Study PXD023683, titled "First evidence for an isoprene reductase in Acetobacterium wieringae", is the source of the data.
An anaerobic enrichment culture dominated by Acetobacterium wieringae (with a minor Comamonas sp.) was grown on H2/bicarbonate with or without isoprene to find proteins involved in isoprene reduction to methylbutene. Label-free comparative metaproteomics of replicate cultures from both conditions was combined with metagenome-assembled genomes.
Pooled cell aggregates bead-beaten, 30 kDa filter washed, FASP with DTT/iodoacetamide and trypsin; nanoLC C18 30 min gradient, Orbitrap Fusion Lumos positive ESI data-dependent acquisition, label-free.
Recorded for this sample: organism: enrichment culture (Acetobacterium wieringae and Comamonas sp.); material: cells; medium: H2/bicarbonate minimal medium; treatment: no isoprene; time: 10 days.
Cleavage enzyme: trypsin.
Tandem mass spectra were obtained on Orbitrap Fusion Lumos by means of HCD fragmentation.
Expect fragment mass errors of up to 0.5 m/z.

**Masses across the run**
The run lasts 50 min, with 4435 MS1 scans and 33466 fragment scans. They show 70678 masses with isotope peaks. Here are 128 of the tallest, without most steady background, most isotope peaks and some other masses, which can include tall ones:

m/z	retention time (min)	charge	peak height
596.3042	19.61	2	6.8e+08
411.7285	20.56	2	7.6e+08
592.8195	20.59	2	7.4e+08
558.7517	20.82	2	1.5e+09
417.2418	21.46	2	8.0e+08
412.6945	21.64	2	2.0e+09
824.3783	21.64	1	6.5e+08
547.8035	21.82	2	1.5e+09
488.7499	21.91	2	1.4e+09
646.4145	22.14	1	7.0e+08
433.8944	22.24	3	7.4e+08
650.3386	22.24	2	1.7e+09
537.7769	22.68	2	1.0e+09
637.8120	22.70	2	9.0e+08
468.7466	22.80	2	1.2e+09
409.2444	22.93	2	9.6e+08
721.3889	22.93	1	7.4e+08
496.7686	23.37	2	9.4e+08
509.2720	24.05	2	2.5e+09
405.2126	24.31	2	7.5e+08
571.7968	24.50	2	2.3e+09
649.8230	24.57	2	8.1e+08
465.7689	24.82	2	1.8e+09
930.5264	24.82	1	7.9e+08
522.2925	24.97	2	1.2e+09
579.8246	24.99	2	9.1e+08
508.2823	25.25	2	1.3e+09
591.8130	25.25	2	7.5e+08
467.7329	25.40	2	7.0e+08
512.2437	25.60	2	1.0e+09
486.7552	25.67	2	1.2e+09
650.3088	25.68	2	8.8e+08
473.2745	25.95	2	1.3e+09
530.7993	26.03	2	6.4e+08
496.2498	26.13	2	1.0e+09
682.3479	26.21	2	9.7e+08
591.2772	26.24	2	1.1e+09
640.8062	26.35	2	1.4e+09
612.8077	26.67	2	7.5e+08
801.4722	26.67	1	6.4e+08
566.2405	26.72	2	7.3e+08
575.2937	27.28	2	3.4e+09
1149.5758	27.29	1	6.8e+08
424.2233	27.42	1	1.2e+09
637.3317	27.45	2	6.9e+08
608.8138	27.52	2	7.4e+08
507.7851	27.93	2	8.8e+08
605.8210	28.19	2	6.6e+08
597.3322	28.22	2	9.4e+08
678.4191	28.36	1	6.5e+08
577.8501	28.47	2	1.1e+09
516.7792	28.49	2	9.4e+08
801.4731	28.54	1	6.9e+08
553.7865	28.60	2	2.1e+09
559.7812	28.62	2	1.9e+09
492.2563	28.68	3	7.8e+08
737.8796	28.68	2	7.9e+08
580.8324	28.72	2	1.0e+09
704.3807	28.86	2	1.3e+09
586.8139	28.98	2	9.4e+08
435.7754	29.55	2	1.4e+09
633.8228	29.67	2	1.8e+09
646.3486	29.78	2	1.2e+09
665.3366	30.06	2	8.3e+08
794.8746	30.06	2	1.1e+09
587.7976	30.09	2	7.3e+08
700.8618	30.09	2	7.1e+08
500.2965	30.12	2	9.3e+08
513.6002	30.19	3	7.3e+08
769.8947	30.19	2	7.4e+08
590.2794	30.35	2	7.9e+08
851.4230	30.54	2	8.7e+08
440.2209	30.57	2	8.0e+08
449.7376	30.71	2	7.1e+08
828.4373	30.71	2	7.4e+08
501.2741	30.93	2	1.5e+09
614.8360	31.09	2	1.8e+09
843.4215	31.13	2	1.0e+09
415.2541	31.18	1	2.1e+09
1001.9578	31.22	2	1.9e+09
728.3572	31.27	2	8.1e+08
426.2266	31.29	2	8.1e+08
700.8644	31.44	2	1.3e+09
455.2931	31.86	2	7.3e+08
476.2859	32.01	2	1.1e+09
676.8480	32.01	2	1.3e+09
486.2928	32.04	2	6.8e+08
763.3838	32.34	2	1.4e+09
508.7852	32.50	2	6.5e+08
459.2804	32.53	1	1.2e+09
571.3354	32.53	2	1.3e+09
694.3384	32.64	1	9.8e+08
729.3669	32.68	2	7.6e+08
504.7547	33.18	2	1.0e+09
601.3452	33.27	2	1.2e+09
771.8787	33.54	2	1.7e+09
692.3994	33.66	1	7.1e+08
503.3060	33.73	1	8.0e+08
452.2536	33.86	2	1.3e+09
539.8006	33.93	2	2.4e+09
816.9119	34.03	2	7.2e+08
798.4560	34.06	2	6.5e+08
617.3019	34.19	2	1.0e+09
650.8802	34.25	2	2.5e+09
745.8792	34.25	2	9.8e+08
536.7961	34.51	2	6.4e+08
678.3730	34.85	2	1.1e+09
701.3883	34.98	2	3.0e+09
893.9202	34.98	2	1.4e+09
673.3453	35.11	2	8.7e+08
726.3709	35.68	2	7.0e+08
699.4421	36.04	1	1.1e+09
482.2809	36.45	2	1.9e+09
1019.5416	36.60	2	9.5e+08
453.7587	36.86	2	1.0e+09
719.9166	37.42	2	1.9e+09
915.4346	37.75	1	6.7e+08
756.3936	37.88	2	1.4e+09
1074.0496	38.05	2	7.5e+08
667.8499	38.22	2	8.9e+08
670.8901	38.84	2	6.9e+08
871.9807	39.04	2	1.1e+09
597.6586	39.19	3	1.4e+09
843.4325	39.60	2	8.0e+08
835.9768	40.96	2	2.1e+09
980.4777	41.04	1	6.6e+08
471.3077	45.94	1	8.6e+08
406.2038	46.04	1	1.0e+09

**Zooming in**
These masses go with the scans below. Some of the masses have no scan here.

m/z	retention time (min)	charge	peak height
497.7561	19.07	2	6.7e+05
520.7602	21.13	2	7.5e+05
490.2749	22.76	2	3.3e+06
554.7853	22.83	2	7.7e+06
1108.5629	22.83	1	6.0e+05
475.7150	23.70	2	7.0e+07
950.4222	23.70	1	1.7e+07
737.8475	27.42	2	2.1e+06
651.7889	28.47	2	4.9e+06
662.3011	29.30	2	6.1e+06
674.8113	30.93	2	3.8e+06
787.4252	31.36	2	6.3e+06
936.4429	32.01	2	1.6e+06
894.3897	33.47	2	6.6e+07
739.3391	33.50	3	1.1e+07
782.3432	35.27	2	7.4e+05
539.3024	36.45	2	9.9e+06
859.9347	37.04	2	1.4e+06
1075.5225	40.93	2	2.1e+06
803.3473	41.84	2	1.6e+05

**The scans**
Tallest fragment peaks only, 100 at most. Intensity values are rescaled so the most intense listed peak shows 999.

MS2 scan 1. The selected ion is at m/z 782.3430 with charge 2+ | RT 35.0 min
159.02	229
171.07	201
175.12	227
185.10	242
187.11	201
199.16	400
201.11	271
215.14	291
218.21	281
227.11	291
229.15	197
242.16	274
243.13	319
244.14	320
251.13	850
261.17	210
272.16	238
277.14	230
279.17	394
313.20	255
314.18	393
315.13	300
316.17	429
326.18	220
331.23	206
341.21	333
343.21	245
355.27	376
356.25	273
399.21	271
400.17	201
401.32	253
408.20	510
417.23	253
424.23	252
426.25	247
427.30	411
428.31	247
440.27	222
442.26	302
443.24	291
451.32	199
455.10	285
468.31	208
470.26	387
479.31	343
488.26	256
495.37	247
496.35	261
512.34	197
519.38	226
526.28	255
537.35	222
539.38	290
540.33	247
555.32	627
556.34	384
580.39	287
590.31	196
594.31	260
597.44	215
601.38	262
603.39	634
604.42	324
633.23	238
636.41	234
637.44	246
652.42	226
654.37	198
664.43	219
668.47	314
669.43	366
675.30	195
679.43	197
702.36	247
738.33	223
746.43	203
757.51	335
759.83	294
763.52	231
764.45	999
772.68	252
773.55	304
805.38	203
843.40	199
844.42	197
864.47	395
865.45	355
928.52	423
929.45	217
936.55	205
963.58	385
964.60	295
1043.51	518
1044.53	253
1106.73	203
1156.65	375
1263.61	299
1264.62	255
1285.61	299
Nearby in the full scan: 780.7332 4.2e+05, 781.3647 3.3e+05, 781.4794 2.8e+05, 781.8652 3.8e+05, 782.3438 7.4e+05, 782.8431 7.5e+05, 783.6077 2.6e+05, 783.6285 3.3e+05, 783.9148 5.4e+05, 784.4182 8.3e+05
Matched peaks: y2 +AK 218.21; y4 +NF 479.31; y5 +D 594.31; y6 +Y 757.51; y8 +GN 928.52; y9 +D 1043.51; y10 +L 1156.65; y11 +E 1285.61; b2 +MF 279.17; b3 +E 408.20; b5 +LD 636.41; b2-H2O 261.17; b6-H2O 675.30; a2 251.13; parent-H2O++ 773.55; y8 M+1 929.45; y9 M+1 1044.53
Potential peptides:
* MFELDGNYDNFAK - almost certain, 99%

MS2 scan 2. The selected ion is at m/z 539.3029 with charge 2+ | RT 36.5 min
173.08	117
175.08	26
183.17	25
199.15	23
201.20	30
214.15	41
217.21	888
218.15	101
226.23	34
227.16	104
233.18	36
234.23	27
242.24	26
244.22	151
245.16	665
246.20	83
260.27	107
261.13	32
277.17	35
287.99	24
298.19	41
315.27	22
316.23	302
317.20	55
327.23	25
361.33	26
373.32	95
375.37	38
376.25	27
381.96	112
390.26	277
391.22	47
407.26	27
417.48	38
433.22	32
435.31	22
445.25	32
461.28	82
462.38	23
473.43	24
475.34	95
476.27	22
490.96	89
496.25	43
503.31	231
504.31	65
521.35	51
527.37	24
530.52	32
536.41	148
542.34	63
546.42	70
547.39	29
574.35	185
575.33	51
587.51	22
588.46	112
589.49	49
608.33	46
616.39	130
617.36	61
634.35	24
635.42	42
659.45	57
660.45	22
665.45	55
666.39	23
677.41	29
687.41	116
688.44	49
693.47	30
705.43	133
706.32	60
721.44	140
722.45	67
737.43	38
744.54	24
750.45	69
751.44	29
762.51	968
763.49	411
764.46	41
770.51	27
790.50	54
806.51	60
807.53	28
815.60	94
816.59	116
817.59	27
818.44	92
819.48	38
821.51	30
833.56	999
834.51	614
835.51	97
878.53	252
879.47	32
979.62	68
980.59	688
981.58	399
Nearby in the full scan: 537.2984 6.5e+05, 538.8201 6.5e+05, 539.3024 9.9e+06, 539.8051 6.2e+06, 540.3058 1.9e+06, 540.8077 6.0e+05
Matched peaks: y2 +LK 260.27; y3 +L 373.32; y4 +Y 536.41; y5 +E 665.45; y6 +P 762.51; y6++ 381.96; y7 +A 833.56; y8 +F 980.59; y8++ 490.96; b2 +PF 245.16; b3 +A 316.23; b5 +PE 542.34; b6 +Y 705.43; b7 +L 818.44; y2-H2O 242.24; y6-H2O 744.54; y7-H2O 815.60; y7-NH3 816.59; b2-H2O 227.16; b3-H2O 298.19; b6-H2O 687.41; a2 217.21; y5 M+1 666.39; b6-H2O M+1 688.44; b6 M+1 706.32; y6 M+1 763.49; y7-NH3 M+1 817.59; b7 M+1 819.48; y7 M+1 834.51; y8 M+1 981.58
Potential peptides:
* PFAPEYLLK - almost certain, 99%

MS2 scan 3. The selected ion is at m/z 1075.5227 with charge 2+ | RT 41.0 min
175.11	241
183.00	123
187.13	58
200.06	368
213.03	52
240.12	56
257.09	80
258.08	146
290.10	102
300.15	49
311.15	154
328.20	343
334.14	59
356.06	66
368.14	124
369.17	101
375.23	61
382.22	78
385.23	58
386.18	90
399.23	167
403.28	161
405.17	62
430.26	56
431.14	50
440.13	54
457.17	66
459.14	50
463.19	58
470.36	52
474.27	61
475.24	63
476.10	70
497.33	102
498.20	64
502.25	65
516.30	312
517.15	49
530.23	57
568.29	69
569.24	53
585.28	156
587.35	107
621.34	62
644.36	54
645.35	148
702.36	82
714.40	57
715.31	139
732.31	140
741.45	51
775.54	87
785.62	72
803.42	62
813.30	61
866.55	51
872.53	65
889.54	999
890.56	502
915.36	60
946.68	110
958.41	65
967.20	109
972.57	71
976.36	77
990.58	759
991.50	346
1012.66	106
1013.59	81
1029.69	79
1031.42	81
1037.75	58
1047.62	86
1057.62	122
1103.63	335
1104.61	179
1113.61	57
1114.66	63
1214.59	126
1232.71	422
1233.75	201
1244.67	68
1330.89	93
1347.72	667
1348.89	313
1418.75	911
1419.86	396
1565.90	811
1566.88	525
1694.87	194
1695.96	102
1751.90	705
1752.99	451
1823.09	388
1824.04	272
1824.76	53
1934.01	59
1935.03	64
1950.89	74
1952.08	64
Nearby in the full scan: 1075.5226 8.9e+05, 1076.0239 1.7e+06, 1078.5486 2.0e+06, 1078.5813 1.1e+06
Matched peaks: y1 +R 175.11; y2 +D 290.10; y3 +I 403.28; y4 +I 516.30; y5 +E 645.35; y7 +PF 889.54; y8 +T 990.58; y9 +I 1103.63; y10 +E 1232.71; y11 +D 1347.72; y12 +A 1418.75; y13 +F 1565.90; y14 +E 1694.87; y15 +G 1751.90; y16 +A 1823.09; y17 +Q 1950.89; b2 +AQ 200.06; b3 +Q 328.20; b4 +A 399.23; b6 +GE 585.28; b7 +F 732.31; b8 +A 803.42; b10 +DE 1047.62; y3-H2O 385.23; y3-NH3 386.18; y7-NH3 872.53; y8-H2O 972.57; y10-H2O 1214.59; y17-NH3 1934.01; y17-H2O++ 967.20; b2-NH3 183.00; b3-NH3 311.15; b4-NH3 382.22; b6-NH3 568.29; b7-H2O 714.40; b7-NH3 715.31; b12-NH3 1244.67; a3 300.15; y6-NH3 or a8 775.54; y4 M+1 517.15; y7 M+1 890.56; y8 M+1 991.50; y9 M+1 1104.61; y10 M+1 1233.75; y11 M+1 1348.89; y12 M+1 1419.86; y13 M+1 1566.88; y14 M+1 1695.96; y15 M+1 1752.99; y16 M+1 1824.04; y17-NH3 M+1 1935.03; y17 M+1 1952.08
Potential peptides:
* AQQAGEFADEITPFEIIDR - almost certain, 99%

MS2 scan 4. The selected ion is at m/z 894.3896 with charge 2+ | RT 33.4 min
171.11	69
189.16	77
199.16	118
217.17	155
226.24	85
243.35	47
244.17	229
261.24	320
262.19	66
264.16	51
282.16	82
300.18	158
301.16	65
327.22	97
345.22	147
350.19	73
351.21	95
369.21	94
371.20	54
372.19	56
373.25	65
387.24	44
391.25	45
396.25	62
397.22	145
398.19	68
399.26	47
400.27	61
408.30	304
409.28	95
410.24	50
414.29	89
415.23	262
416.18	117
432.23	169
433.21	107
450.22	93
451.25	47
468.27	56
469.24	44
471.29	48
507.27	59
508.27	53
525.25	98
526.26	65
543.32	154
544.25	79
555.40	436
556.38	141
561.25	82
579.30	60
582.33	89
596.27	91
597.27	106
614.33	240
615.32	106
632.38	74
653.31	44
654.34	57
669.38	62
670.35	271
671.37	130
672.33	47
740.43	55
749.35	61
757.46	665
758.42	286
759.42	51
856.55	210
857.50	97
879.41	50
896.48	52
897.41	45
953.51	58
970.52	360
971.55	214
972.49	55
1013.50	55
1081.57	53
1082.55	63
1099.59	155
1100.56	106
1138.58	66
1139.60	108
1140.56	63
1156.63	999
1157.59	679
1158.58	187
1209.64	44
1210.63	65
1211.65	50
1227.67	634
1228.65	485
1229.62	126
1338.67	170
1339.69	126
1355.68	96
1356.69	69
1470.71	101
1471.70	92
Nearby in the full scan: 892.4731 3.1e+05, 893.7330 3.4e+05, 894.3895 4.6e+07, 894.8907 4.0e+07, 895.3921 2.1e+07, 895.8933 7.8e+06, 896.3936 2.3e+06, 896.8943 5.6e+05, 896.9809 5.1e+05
Matched peaks: y2 +NK 261.24; y3 +F 408.30; y4 +F 555.40; y5 +D 670.35; y6 +S 757.46; y7 +V 856.55; y8 +N 970.52; y9 +E 1099.59; y10 +G 1156.63; y11 +A 1227.67; y12 +Q 1355.68; y13 +D 1470.71; b2 +ES 217.17; b4 +TD 433.21; b5 +Q 561.25; b6 +A 632.38; y2-NH3 244.17; y3-NH3 391.25; y5-NH3 653.31; y6-NH3 740.43; y8-NH3 953.51; y9-H2O 1081.57; y9-NH3 1082.55; y10-H2O 1138.58; y10-NH3 1139.60; y11-H2O 1209.64; y11-NH3 1210.63; y12-NH3 1338.67; b2-H2O 199.16; b3-H2O 300.18; b4-H2O 415.23; b5-H2O 543.32; b6-H2O 614.33; b10-H2O 1013.50; a2 189.16; y3 M+1 409.28; y4 M+1 556.38; y6 M+1 758.42; y7 M+1 857.50; y8 M+1 971.55; y10-NH3 M+1 1140.56; y10 M+1 1157.59; y11-NH3 M+1 1211.65; y11 M+1 1228.65; y12-NH3 M+1 1339.69; y12 M+1 1356.69; y13 M+1 1471.70
Potential peptides:
* ESTDQAGENVSDFFNK - almost certain, 99%

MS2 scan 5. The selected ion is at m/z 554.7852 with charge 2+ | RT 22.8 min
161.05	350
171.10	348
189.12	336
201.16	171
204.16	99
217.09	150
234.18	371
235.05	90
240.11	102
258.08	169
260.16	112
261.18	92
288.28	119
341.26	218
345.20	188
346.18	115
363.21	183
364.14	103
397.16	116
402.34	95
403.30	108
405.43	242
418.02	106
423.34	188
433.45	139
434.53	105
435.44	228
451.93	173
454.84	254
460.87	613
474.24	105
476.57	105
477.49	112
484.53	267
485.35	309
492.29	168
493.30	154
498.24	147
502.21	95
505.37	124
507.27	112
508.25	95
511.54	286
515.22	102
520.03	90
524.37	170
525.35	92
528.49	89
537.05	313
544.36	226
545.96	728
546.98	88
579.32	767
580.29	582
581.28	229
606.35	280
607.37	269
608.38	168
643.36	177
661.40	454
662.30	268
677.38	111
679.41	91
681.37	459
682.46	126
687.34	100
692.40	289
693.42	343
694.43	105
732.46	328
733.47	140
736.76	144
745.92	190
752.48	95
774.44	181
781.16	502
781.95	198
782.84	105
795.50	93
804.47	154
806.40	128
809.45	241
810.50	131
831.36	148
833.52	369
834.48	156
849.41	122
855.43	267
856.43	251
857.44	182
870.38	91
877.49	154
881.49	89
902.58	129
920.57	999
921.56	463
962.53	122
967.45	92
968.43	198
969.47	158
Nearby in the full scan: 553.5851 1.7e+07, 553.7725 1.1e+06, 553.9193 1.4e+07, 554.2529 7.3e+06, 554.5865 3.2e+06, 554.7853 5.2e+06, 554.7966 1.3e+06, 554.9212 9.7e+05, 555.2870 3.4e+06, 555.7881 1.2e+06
Matched peaks: y2 +LK 260.16; y3 +Y 423.34; y4 +T 524.37; y5 +H 661.40; y6 +A 732.46; y7 +T 833.52; y8 +S 920.57; y8++ 460.87; b2 +ST 189.12; b8 849.41; b9 +L 962.53; y5-H2O 643.36; b2-H2O 171.10; b3-H2O 258.08; b8-H2O 831.36; a2 161.05; parent-H2O++ 545.96; y6 M+1 733.47; y7 M+1 834.48; y8 M+1 921.56
Potential peptides:
* STSTAHTYLK - almost certain, 99%

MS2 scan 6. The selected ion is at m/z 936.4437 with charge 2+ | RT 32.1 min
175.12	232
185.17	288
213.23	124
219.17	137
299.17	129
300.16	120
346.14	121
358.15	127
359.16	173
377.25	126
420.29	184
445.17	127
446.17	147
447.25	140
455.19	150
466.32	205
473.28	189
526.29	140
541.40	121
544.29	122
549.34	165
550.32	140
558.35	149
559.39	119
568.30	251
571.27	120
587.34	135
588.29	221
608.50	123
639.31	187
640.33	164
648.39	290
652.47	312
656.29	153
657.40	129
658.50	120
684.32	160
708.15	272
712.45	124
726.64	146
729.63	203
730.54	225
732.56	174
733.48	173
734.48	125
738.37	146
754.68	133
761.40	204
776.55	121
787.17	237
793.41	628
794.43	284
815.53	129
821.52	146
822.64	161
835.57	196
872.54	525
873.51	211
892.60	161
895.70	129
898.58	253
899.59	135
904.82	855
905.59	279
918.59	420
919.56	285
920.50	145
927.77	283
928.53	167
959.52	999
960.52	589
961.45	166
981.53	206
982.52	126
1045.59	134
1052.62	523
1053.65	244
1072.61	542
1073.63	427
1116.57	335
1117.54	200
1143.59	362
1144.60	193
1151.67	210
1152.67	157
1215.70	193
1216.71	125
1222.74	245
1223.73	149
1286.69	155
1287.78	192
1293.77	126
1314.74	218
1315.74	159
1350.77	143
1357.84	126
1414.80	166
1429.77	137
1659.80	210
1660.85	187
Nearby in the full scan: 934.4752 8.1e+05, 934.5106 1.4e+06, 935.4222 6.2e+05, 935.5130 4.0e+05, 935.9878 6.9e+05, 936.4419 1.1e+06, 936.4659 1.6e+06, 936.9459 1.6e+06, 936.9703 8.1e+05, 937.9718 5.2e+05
Matched peaks: y1 +R 175.12; y3 +QY 466.32; y5 +SV 652.47; y6 +Y 815.53; y7 +G 872.54; y8 +S 959.52; y9 +L 1072.61; y10 +A 1143.59; y12 +GN 1314.74; y13 +D 1429.77; y15 +DD 1659.80; b2 +LV 213.23; b5 +DDD 558.35; a2 185.17; a6 587.34; parent-H2O++ 927.77; y7 M+1 873.51; y8 M+1 960.52; y9 M+1 1073.63; y10 M+1 1144.60; y12 M+1 1315.74; y15 M+1 1660.85
Potential peptides:
* LVDDDGNALSGYSVQYR - almost certain, 99%

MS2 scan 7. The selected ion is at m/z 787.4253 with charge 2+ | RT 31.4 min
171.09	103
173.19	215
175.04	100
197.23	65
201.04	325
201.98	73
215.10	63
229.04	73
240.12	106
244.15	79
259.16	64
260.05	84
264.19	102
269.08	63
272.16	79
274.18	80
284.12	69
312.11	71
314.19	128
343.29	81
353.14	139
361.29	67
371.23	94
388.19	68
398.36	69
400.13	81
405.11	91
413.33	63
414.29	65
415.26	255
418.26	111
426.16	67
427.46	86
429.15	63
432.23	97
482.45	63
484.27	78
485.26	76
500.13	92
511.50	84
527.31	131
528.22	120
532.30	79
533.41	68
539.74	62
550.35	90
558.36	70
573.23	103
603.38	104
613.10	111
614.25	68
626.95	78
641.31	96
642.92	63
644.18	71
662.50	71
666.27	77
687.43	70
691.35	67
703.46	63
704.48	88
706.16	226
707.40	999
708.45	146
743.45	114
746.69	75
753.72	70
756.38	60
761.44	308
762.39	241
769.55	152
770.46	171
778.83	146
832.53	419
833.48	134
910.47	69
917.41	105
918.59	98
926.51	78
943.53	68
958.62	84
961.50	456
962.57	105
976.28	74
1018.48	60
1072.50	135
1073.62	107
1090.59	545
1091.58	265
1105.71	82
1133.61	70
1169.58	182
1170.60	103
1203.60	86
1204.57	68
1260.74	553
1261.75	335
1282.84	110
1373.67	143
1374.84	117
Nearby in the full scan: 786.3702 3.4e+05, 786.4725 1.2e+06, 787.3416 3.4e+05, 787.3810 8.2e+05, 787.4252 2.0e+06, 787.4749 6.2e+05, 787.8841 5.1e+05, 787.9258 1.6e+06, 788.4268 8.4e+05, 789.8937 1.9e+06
Matched peaks: y3 +TIK 361.29; y4 +G 418.26; y6 +GQ 603.38; y7 +T 704.48; y8 +G 761.44; y9 +A 832.53; y10 +E 961.50; y11 +E 1090.59; y12 +L 1203.60; y13 +G 1260.74; y14 +I 1373.67; b2 +TV 201.04; b3 +I 314.19; b4 +G 371.23; b5 +L 484.27; y8-H2O 743.45; y11-H2O 1072.50; b4-H2O 353.14; a2 173.19; a4 or y3-H2O 343.29; y9 M+1 833.48; y10 M+1 962.57; y11-H2O M+1 1073.62; y11 M+1 1091.58; y12 M+1 1204.57; y13 M+1 1261.75; y14 M+1 1374.84
Potential peptides:
* TVIGLEEAGTGQGTIK - almost certain, 99%

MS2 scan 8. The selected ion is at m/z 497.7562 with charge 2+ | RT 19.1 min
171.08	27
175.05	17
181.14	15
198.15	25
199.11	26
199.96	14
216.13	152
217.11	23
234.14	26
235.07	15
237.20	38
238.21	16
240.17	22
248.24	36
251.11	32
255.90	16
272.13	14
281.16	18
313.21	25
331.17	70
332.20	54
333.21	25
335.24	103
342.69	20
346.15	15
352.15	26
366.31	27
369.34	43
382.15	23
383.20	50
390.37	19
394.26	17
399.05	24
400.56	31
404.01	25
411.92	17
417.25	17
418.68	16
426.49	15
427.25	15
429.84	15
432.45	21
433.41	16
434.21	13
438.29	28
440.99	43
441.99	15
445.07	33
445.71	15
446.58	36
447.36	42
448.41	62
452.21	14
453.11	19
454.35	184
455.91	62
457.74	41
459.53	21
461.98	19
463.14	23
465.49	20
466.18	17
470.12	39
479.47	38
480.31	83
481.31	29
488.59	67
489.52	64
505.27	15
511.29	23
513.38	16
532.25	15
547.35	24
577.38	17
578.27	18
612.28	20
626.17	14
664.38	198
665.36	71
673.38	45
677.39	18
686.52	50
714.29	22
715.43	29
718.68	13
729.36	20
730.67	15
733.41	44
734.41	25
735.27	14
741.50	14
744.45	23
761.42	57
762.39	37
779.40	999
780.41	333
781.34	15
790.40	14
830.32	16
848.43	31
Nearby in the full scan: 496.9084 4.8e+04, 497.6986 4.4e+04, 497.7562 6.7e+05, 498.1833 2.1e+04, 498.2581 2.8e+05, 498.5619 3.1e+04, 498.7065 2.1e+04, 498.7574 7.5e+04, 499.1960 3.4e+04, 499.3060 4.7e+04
Matched peaks: y2 +TK 248.24; y3 +S 335.24; y6 +SEI 664.38; y7 +N[Deamidated] 779.40; y8++ +K 454.35; b2 +SK 216.13; b3 +N[Deamidated] 331.17; b5 +SE 547.35; b8 +IST 848.43; y7-H2O 761.42; b2-H2O 198.15; b2-NH3 199.11; b3-H2O 313.21; y6 M+1 665.36; y7 M+1 780.41
Potential peptides:
* SKN[Deamidated]SEISTK - almost certain, 98%

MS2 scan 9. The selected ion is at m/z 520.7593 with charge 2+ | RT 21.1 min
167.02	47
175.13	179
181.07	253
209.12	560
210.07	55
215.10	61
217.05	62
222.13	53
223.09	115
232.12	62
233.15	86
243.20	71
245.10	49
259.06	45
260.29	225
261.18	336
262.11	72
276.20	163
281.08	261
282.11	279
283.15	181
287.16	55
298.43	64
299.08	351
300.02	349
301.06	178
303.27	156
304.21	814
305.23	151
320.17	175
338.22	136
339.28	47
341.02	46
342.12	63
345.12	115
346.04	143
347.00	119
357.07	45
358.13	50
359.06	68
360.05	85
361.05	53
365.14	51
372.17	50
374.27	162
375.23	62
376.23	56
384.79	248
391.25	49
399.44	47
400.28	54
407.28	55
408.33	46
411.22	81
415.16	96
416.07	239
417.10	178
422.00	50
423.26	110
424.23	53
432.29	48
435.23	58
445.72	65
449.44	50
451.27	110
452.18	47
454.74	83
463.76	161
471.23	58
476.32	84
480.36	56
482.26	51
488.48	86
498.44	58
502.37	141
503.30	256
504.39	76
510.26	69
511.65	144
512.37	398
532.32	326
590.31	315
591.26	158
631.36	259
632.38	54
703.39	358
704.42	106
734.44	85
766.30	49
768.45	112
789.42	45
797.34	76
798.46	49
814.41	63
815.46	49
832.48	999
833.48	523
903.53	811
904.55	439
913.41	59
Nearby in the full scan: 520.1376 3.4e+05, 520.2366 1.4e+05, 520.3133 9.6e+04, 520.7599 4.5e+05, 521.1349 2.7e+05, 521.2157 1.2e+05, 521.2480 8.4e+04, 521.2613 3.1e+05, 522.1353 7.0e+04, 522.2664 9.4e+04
Matched peaks: y1 +R 175.13; y4 +SQL 503.30; y6 +AE 703.39; y7 +E 832.48; y8 +A 903.53; b2 +HA 209.12; b3 +E 338.22; y7-H2O 814.41; b3-H2O 320.17; b4-H2O 391.25; a2 181.07; a5 510.26; parent-H2O++ 511.65; y4 M+1 504.39; y6 M+1 704.42; y7 M+1 833.48; y8 M+1 904.55
Potential peptides:
* HAEAESQLR - highly likely, 95%

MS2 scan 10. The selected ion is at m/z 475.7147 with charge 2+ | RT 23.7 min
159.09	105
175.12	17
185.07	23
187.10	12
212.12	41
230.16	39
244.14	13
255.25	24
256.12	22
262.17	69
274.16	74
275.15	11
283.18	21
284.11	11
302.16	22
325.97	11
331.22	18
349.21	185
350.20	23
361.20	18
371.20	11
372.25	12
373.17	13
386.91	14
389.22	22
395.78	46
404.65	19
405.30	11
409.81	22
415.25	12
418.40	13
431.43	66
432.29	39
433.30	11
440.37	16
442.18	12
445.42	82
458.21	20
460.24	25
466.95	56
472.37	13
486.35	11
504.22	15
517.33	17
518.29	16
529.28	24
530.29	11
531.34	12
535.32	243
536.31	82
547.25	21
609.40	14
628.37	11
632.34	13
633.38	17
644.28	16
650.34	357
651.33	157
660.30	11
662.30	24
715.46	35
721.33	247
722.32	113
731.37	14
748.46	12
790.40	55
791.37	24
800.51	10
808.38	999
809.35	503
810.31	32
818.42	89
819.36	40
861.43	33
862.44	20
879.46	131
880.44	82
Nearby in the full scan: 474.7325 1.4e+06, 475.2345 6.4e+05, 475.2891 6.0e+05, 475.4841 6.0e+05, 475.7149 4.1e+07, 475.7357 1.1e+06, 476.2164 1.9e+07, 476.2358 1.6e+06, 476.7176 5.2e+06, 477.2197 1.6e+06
Matched peaks: y2 +DK 262.17; y3 +S 349.21; y4 +W 535.32; y5 +D 650.34; y6 +A 721.33; y7 +S 808.38; y8 +A 879.46; b3 +AAS 230.16; y7-H2O 790.40; y8-H2O 861.43; b3-H2O 212.12; b4-H2O 283.18; parent-H2O++ 466.95; imm W 159.09; y3 M+1 350.20; y4 M+1 536.31; y5 M+1 651.33; y6 M+1 722.32; y7 M+1 809.35; y8 M+1 880.44
Potential peptides:
* AASADWSDK - almost certain, 99%

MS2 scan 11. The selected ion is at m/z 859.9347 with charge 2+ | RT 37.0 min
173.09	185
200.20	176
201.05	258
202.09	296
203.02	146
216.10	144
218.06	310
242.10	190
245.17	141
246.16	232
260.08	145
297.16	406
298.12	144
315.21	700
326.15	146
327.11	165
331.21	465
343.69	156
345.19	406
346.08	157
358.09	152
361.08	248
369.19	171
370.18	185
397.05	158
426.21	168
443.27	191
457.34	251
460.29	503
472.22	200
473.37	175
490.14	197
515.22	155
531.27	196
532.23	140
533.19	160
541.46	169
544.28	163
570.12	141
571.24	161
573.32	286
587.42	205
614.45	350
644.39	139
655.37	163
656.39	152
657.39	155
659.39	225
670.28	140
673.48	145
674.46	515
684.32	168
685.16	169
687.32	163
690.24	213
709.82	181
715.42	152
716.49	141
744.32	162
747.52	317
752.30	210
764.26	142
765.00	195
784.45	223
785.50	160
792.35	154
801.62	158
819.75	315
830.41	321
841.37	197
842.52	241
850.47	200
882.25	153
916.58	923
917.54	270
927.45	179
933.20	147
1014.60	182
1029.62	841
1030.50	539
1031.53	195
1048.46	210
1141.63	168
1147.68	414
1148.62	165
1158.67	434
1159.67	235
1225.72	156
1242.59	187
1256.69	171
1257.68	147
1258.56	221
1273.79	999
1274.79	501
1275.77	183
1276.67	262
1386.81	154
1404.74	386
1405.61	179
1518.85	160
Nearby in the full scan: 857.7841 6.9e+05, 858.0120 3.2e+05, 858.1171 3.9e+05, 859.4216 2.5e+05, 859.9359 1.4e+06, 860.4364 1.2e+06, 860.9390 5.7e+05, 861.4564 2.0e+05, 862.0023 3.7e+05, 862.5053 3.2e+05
Matched peaks: y2 +IK 260.08; y3 +A 331.21; y4 +E 460.29; y5 +L 573.32; y6 +T 674.46; y8 +NQ 916.58; y9 +L 1029.62; y10 +E 1158.67; y11 +D 1273.79; y12 +M 1404.74; y13 +N 1518.85; b2 +VT 201.05; b3 +N 315.21; b6 +MDE 690.24; y4-NH3 443.27; y6-NH3 657.39; y7-H2O 784.45; y10-NH3 1141.63; y11-NH3 1256.69; b3-H2O 297.16; b5-NH3 544.28; b11-NH3 1242.59; a2 173.09; a5 533.19; y8 M+1 917.54; y9 M+1 1030.50; y10 M+1 1159.67; y11-NH3 M+1 1257.68; y11 M+1 1274.79; y12 M+1 1405.61
Potential peptides:
* VTNMDELNQTLEAIK - almost certain, 99%

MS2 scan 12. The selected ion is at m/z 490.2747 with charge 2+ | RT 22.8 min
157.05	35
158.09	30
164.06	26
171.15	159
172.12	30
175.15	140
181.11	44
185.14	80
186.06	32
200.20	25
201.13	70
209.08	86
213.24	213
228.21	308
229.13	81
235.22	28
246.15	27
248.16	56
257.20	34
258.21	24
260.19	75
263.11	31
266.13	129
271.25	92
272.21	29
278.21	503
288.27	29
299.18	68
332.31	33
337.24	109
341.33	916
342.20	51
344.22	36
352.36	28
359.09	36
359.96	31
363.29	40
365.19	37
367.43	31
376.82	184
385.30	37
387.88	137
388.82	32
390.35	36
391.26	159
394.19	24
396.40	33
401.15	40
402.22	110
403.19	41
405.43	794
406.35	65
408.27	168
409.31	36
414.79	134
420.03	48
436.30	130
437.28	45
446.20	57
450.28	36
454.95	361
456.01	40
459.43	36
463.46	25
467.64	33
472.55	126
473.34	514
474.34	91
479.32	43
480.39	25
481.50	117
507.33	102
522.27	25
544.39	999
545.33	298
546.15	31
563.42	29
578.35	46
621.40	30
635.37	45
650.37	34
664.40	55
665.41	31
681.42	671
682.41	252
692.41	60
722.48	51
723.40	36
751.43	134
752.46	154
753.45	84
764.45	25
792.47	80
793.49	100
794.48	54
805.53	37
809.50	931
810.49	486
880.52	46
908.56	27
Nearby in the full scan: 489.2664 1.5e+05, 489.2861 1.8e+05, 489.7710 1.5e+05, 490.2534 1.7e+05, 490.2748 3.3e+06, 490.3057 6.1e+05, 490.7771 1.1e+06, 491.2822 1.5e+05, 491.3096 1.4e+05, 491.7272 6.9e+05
Matched peaks: y1 +R 175.15; y2 +I 288.27; y3 +N 402.22; y4 +A 473.34; y5 +A 544.39; y6 +H 681.42; y6++ 341.33; y7 +A 752.46; y7++ 376.82; y8 +G 809.50; y8++ 405.43; y9 +V 908.56; y9++ 454.95; b2 +AV 171.15; b3 +G 228.21; b4 +A 299.18; b5 +H 436.30; b6 +A 507.33; b7 +A 578.35; b8 +N 692.41; b9 +I 805.53; y3-NH3 385.30; y8-NH3 792.47; a3 200.20; a5 408.27; a4 or y2-NH3 271.25; parent-H2O++ 481.50; y3 M+1 403.19; b5 M+1 437.28; y4 M+1 474.34; y5 M+1 545.33; y6 M+1 682.41; y7 M+1 753.45; y8 M+1 810.49
Potential peptides:
* AVGAHAANIR - almost certain, 99%

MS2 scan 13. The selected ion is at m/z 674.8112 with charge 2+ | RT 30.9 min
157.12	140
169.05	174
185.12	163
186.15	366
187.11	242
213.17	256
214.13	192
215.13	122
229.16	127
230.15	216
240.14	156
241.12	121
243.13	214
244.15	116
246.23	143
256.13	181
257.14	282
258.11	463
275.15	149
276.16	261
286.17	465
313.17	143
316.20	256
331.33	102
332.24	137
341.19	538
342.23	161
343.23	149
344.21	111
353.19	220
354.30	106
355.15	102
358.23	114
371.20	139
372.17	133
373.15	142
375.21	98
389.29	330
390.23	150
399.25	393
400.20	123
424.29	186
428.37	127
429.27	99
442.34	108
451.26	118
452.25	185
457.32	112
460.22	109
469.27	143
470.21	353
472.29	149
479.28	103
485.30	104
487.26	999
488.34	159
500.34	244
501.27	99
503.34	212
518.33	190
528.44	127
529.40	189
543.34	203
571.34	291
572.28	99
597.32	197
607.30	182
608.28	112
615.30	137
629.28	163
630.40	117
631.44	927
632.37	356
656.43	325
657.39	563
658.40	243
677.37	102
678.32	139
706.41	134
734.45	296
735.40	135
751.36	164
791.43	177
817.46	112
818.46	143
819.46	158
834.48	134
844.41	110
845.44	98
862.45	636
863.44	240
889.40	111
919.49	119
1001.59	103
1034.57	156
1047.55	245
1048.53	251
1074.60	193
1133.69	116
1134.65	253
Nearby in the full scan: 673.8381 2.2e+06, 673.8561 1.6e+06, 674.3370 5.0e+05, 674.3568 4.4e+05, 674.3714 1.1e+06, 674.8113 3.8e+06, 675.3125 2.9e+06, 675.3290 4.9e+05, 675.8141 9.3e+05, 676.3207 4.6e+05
Matched peaks: y2 +QQ 275.15; y4 +PD 487.26; y5 +Q 615.30; b2 +AP 169.05; b3 +S 256.13; b4 +P 353.19; b5 +A 424.29; b6 +F 571.34; b7 +Y 734.45; b8 +Q 862.45; b10 +PD 1074.60; y2-H2O 257.14; b8-H2O 844.41; y4 M+1 488.34; b6 M+1 572.28; b7 M+1 735.40; b8 M+1 863.44
Potential peptides:
* APSPAFYQPDQQ - almost certain, 99%

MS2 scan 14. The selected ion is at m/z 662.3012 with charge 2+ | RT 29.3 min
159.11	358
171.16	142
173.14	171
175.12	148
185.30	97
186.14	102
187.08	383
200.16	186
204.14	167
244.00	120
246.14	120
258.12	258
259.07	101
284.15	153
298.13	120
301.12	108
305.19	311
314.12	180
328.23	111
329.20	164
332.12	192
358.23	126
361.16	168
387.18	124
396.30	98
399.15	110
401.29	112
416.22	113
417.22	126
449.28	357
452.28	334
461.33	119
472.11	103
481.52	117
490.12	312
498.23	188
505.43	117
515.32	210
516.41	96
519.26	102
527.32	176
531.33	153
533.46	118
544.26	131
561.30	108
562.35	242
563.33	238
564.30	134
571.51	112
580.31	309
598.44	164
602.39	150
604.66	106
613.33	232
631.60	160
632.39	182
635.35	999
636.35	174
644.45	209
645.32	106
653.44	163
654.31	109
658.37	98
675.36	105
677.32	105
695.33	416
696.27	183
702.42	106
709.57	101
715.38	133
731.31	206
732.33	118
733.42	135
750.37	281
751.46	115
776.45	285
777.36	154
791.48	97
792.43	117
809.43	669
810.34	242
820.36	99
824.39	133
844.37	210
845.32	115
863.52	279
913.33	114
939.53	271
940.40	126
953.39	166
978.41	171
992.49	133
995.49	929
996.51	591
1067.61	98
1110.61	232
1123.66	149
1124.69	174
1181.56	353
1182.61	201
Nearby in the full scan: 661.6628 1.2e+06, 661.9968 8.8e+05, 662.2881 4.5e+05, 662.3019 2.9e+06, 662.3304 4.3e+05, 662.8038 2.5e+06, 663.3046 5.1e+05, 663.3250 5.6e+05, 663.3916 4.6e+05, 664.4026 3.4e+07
Matched peaks: y2 +GK 204.14; y3 +T 305.19; y4 +F 452.28; y5 +Q 580.31; y6 +D 695.33; y7 +N 809.43; y8 +W 995.49; y10 +GE 1181.56; b3 +AAG 200.16; b4 +E 329.20; b5 +W 515.32; y2-H2O 186.14; y5-H2O 562.35; y6-H2O 677.32; y7-NH3 792.43; y8-NH3 978.41; y8++ or b5-NH3 498.23; parent-H2O++ 653.44; imm W 159.11; b5 M+1 516.41; y6 M+1 696.27; y7 M+1 810.34; y8 M+1 996.51; y10 M+1 1182.61
Potential peptides:
* AAGEWNDQFTGK - almost certain, 99%

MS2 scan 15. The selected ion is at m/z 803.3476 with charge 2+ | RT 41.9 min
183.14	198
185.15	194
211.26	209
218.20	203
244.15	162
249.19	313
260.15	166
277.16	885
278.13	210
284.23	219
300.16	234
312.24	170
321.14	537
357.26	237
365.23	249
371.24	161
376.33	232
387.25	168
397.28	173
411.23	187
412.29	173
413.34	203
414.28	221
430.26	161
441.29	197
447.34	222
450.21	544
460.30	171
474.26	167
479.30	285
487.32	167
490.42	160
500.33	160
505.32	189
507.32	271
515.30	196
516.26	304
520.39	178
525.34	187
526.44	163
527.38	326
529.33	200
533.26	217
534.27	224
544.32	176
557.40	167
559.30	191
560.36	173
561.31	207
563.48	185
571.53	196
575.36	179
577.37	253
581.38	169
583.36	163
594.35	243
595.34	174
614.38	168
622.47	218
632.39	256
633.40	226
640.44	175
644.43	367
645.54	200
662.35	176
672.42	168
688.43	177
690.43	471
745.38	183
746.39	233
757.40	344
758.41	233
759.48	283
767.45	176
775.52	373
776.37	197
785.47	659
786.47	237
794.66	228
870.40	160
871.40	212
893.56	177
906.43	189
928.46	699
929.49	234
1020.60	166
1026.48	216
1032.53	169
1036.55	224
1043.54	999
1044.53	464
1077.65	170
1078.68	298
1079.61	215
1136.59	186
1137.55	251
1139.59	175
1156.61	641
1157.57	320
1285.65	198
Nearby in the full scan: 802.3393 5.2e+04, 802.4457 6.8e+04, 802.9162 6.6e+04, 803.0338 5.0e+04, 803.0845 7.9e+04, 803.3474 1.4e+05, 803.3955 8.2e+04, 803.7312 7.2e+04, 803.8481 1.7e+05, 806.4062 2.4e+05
Relative to scan 1, the neutral mass is about 42.01 Da heavier. Recurring here: scan 1's y2, y4, y5, y6, y8, y9, y10 and y11. Moved by the same mass: scan 1's b2 to 321.14, b3 to 450.21.
Matched peaks: y2 +AK 218.20; y3 +F 365.23; y4 +N 479.30; y5 +D 594.35; y6 +Y 757.40; y7 +N 871.40; y8 +G 928.46; y9 +D 1043.54; y10 +L 1156.61; y11 +E 1285.65; b2 +[Acetyl]-MF 321.14; b3 +E 450.21; y9-NH3 1026.48; y10-NH3 1139.59; parent-H2O++ 794.66; y8 M+1 929.49; y9 M+1 1044.53; y10 M+1 1157.57
Potential peptides:
* [Acetyl]-MFELDGNYDNFAK - almost certain, 99%

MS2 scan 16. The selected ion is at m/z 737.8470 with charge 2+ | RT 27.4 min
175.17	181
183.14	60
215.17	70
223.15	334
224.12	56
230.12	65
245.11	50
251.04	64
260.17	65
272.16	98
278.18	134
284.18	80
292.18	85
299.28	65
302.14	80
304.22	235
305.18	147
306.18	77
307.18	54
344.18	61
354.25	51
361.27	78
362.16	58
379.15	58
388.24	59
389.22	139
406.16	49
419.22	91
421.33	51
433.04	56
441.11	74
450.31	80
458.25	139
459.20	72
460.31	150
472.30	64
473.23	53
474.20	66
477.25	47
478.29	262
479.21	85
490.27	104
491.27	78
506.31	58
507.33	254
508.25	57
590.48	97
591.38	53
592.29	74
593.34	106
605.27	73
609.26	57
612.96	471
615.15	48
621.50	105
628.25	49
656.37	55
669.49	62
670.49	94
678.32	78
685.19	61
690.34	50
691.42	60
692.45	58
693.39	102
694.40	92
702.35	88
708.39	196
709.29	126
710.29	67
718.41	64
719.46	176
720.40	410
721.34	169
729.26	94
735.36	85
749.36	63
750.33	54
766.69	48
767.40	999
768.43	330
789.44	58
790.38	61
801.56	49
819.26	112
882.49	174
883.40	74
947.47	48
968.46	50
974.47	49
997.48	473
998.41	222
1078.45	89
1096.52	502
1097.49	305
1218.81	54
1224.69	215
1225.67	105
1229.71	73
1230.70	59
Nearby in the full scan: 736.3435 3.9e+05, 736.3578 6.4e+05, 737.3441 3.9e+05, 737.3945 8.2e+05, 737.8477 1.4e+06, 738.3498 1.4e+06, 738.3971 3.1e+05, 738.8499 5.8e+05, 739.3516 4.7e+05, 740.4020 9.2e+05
Matched peaks: y2 +MK 278.18; y3 +Q 406.16; y4 +T 507.33; y5 +Y 670.49; y6 +P 767.40; y7 +D 882.49; y8 +D 997.48; y9 +V 1096.52; y10 +K 1224.69; y10++ 612.96; b3 +SYK 379.15; b4 +V 478.29; b5 +D 593.34; b6 +D 708.39; b8 +PY 968.46; y2-H2O 260.17; y3-H2O 388.24; y3-NH3 389.22; y6-H2O 749.36; y9-H2O 1078.45; b3-H2O 361.27; b4-H2O 460.31; b6-H2O 690.34; b6-NH3 691.42; a2 223.15; a4 450.31; y4-NH3 or y8-H2O++ 490.27; b4 M+1 479.21; y4 M+1 508.25; y6 M+1 768.43; y7 M+1 883.40; y8 M+1 998.41; y9 M+1 1097.49; y10 M+1 1225.67
Potential peptides:
* SYKVDDPYTQMK - almost certain, 99%

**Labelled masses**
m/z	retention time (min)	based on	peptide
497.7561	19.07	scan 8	SKN[Deamidated]SEISTK
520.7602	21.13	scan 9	HAEAESQLR
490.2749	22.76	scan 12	AVGAHAANIR
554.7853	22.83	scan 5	STSTAHTYLK
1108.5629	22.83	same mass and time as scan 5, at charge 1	STSTAHTYLK
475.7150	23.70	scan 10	AASADWSDK
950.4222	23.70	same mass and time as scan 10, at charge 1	AASADWSDK
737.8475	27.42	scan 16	SYKVDDPYTQMK
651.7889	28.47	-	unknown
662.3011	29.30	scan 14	AAGEWNDQFTGK
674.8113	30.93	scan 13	APSPAFYQPDQQ
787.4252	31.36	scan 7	TVIGLEEAGTGQGTIK
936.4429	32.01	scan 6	LVDDDGNALSGYSVQYR
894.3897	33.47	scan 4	ESTDQAGENVSDFFNK
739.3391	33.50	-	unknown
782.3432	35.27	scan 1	MFELDGNYDNFAK
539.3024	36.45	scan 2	PFAPEYLLK
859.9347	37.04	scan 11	VTNMDELNQTLEAIK
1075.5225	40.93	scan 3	AQQAGEFADEITPFEIIDR
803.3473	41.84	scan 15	[Acetyl]-MFELDGNYDNFAK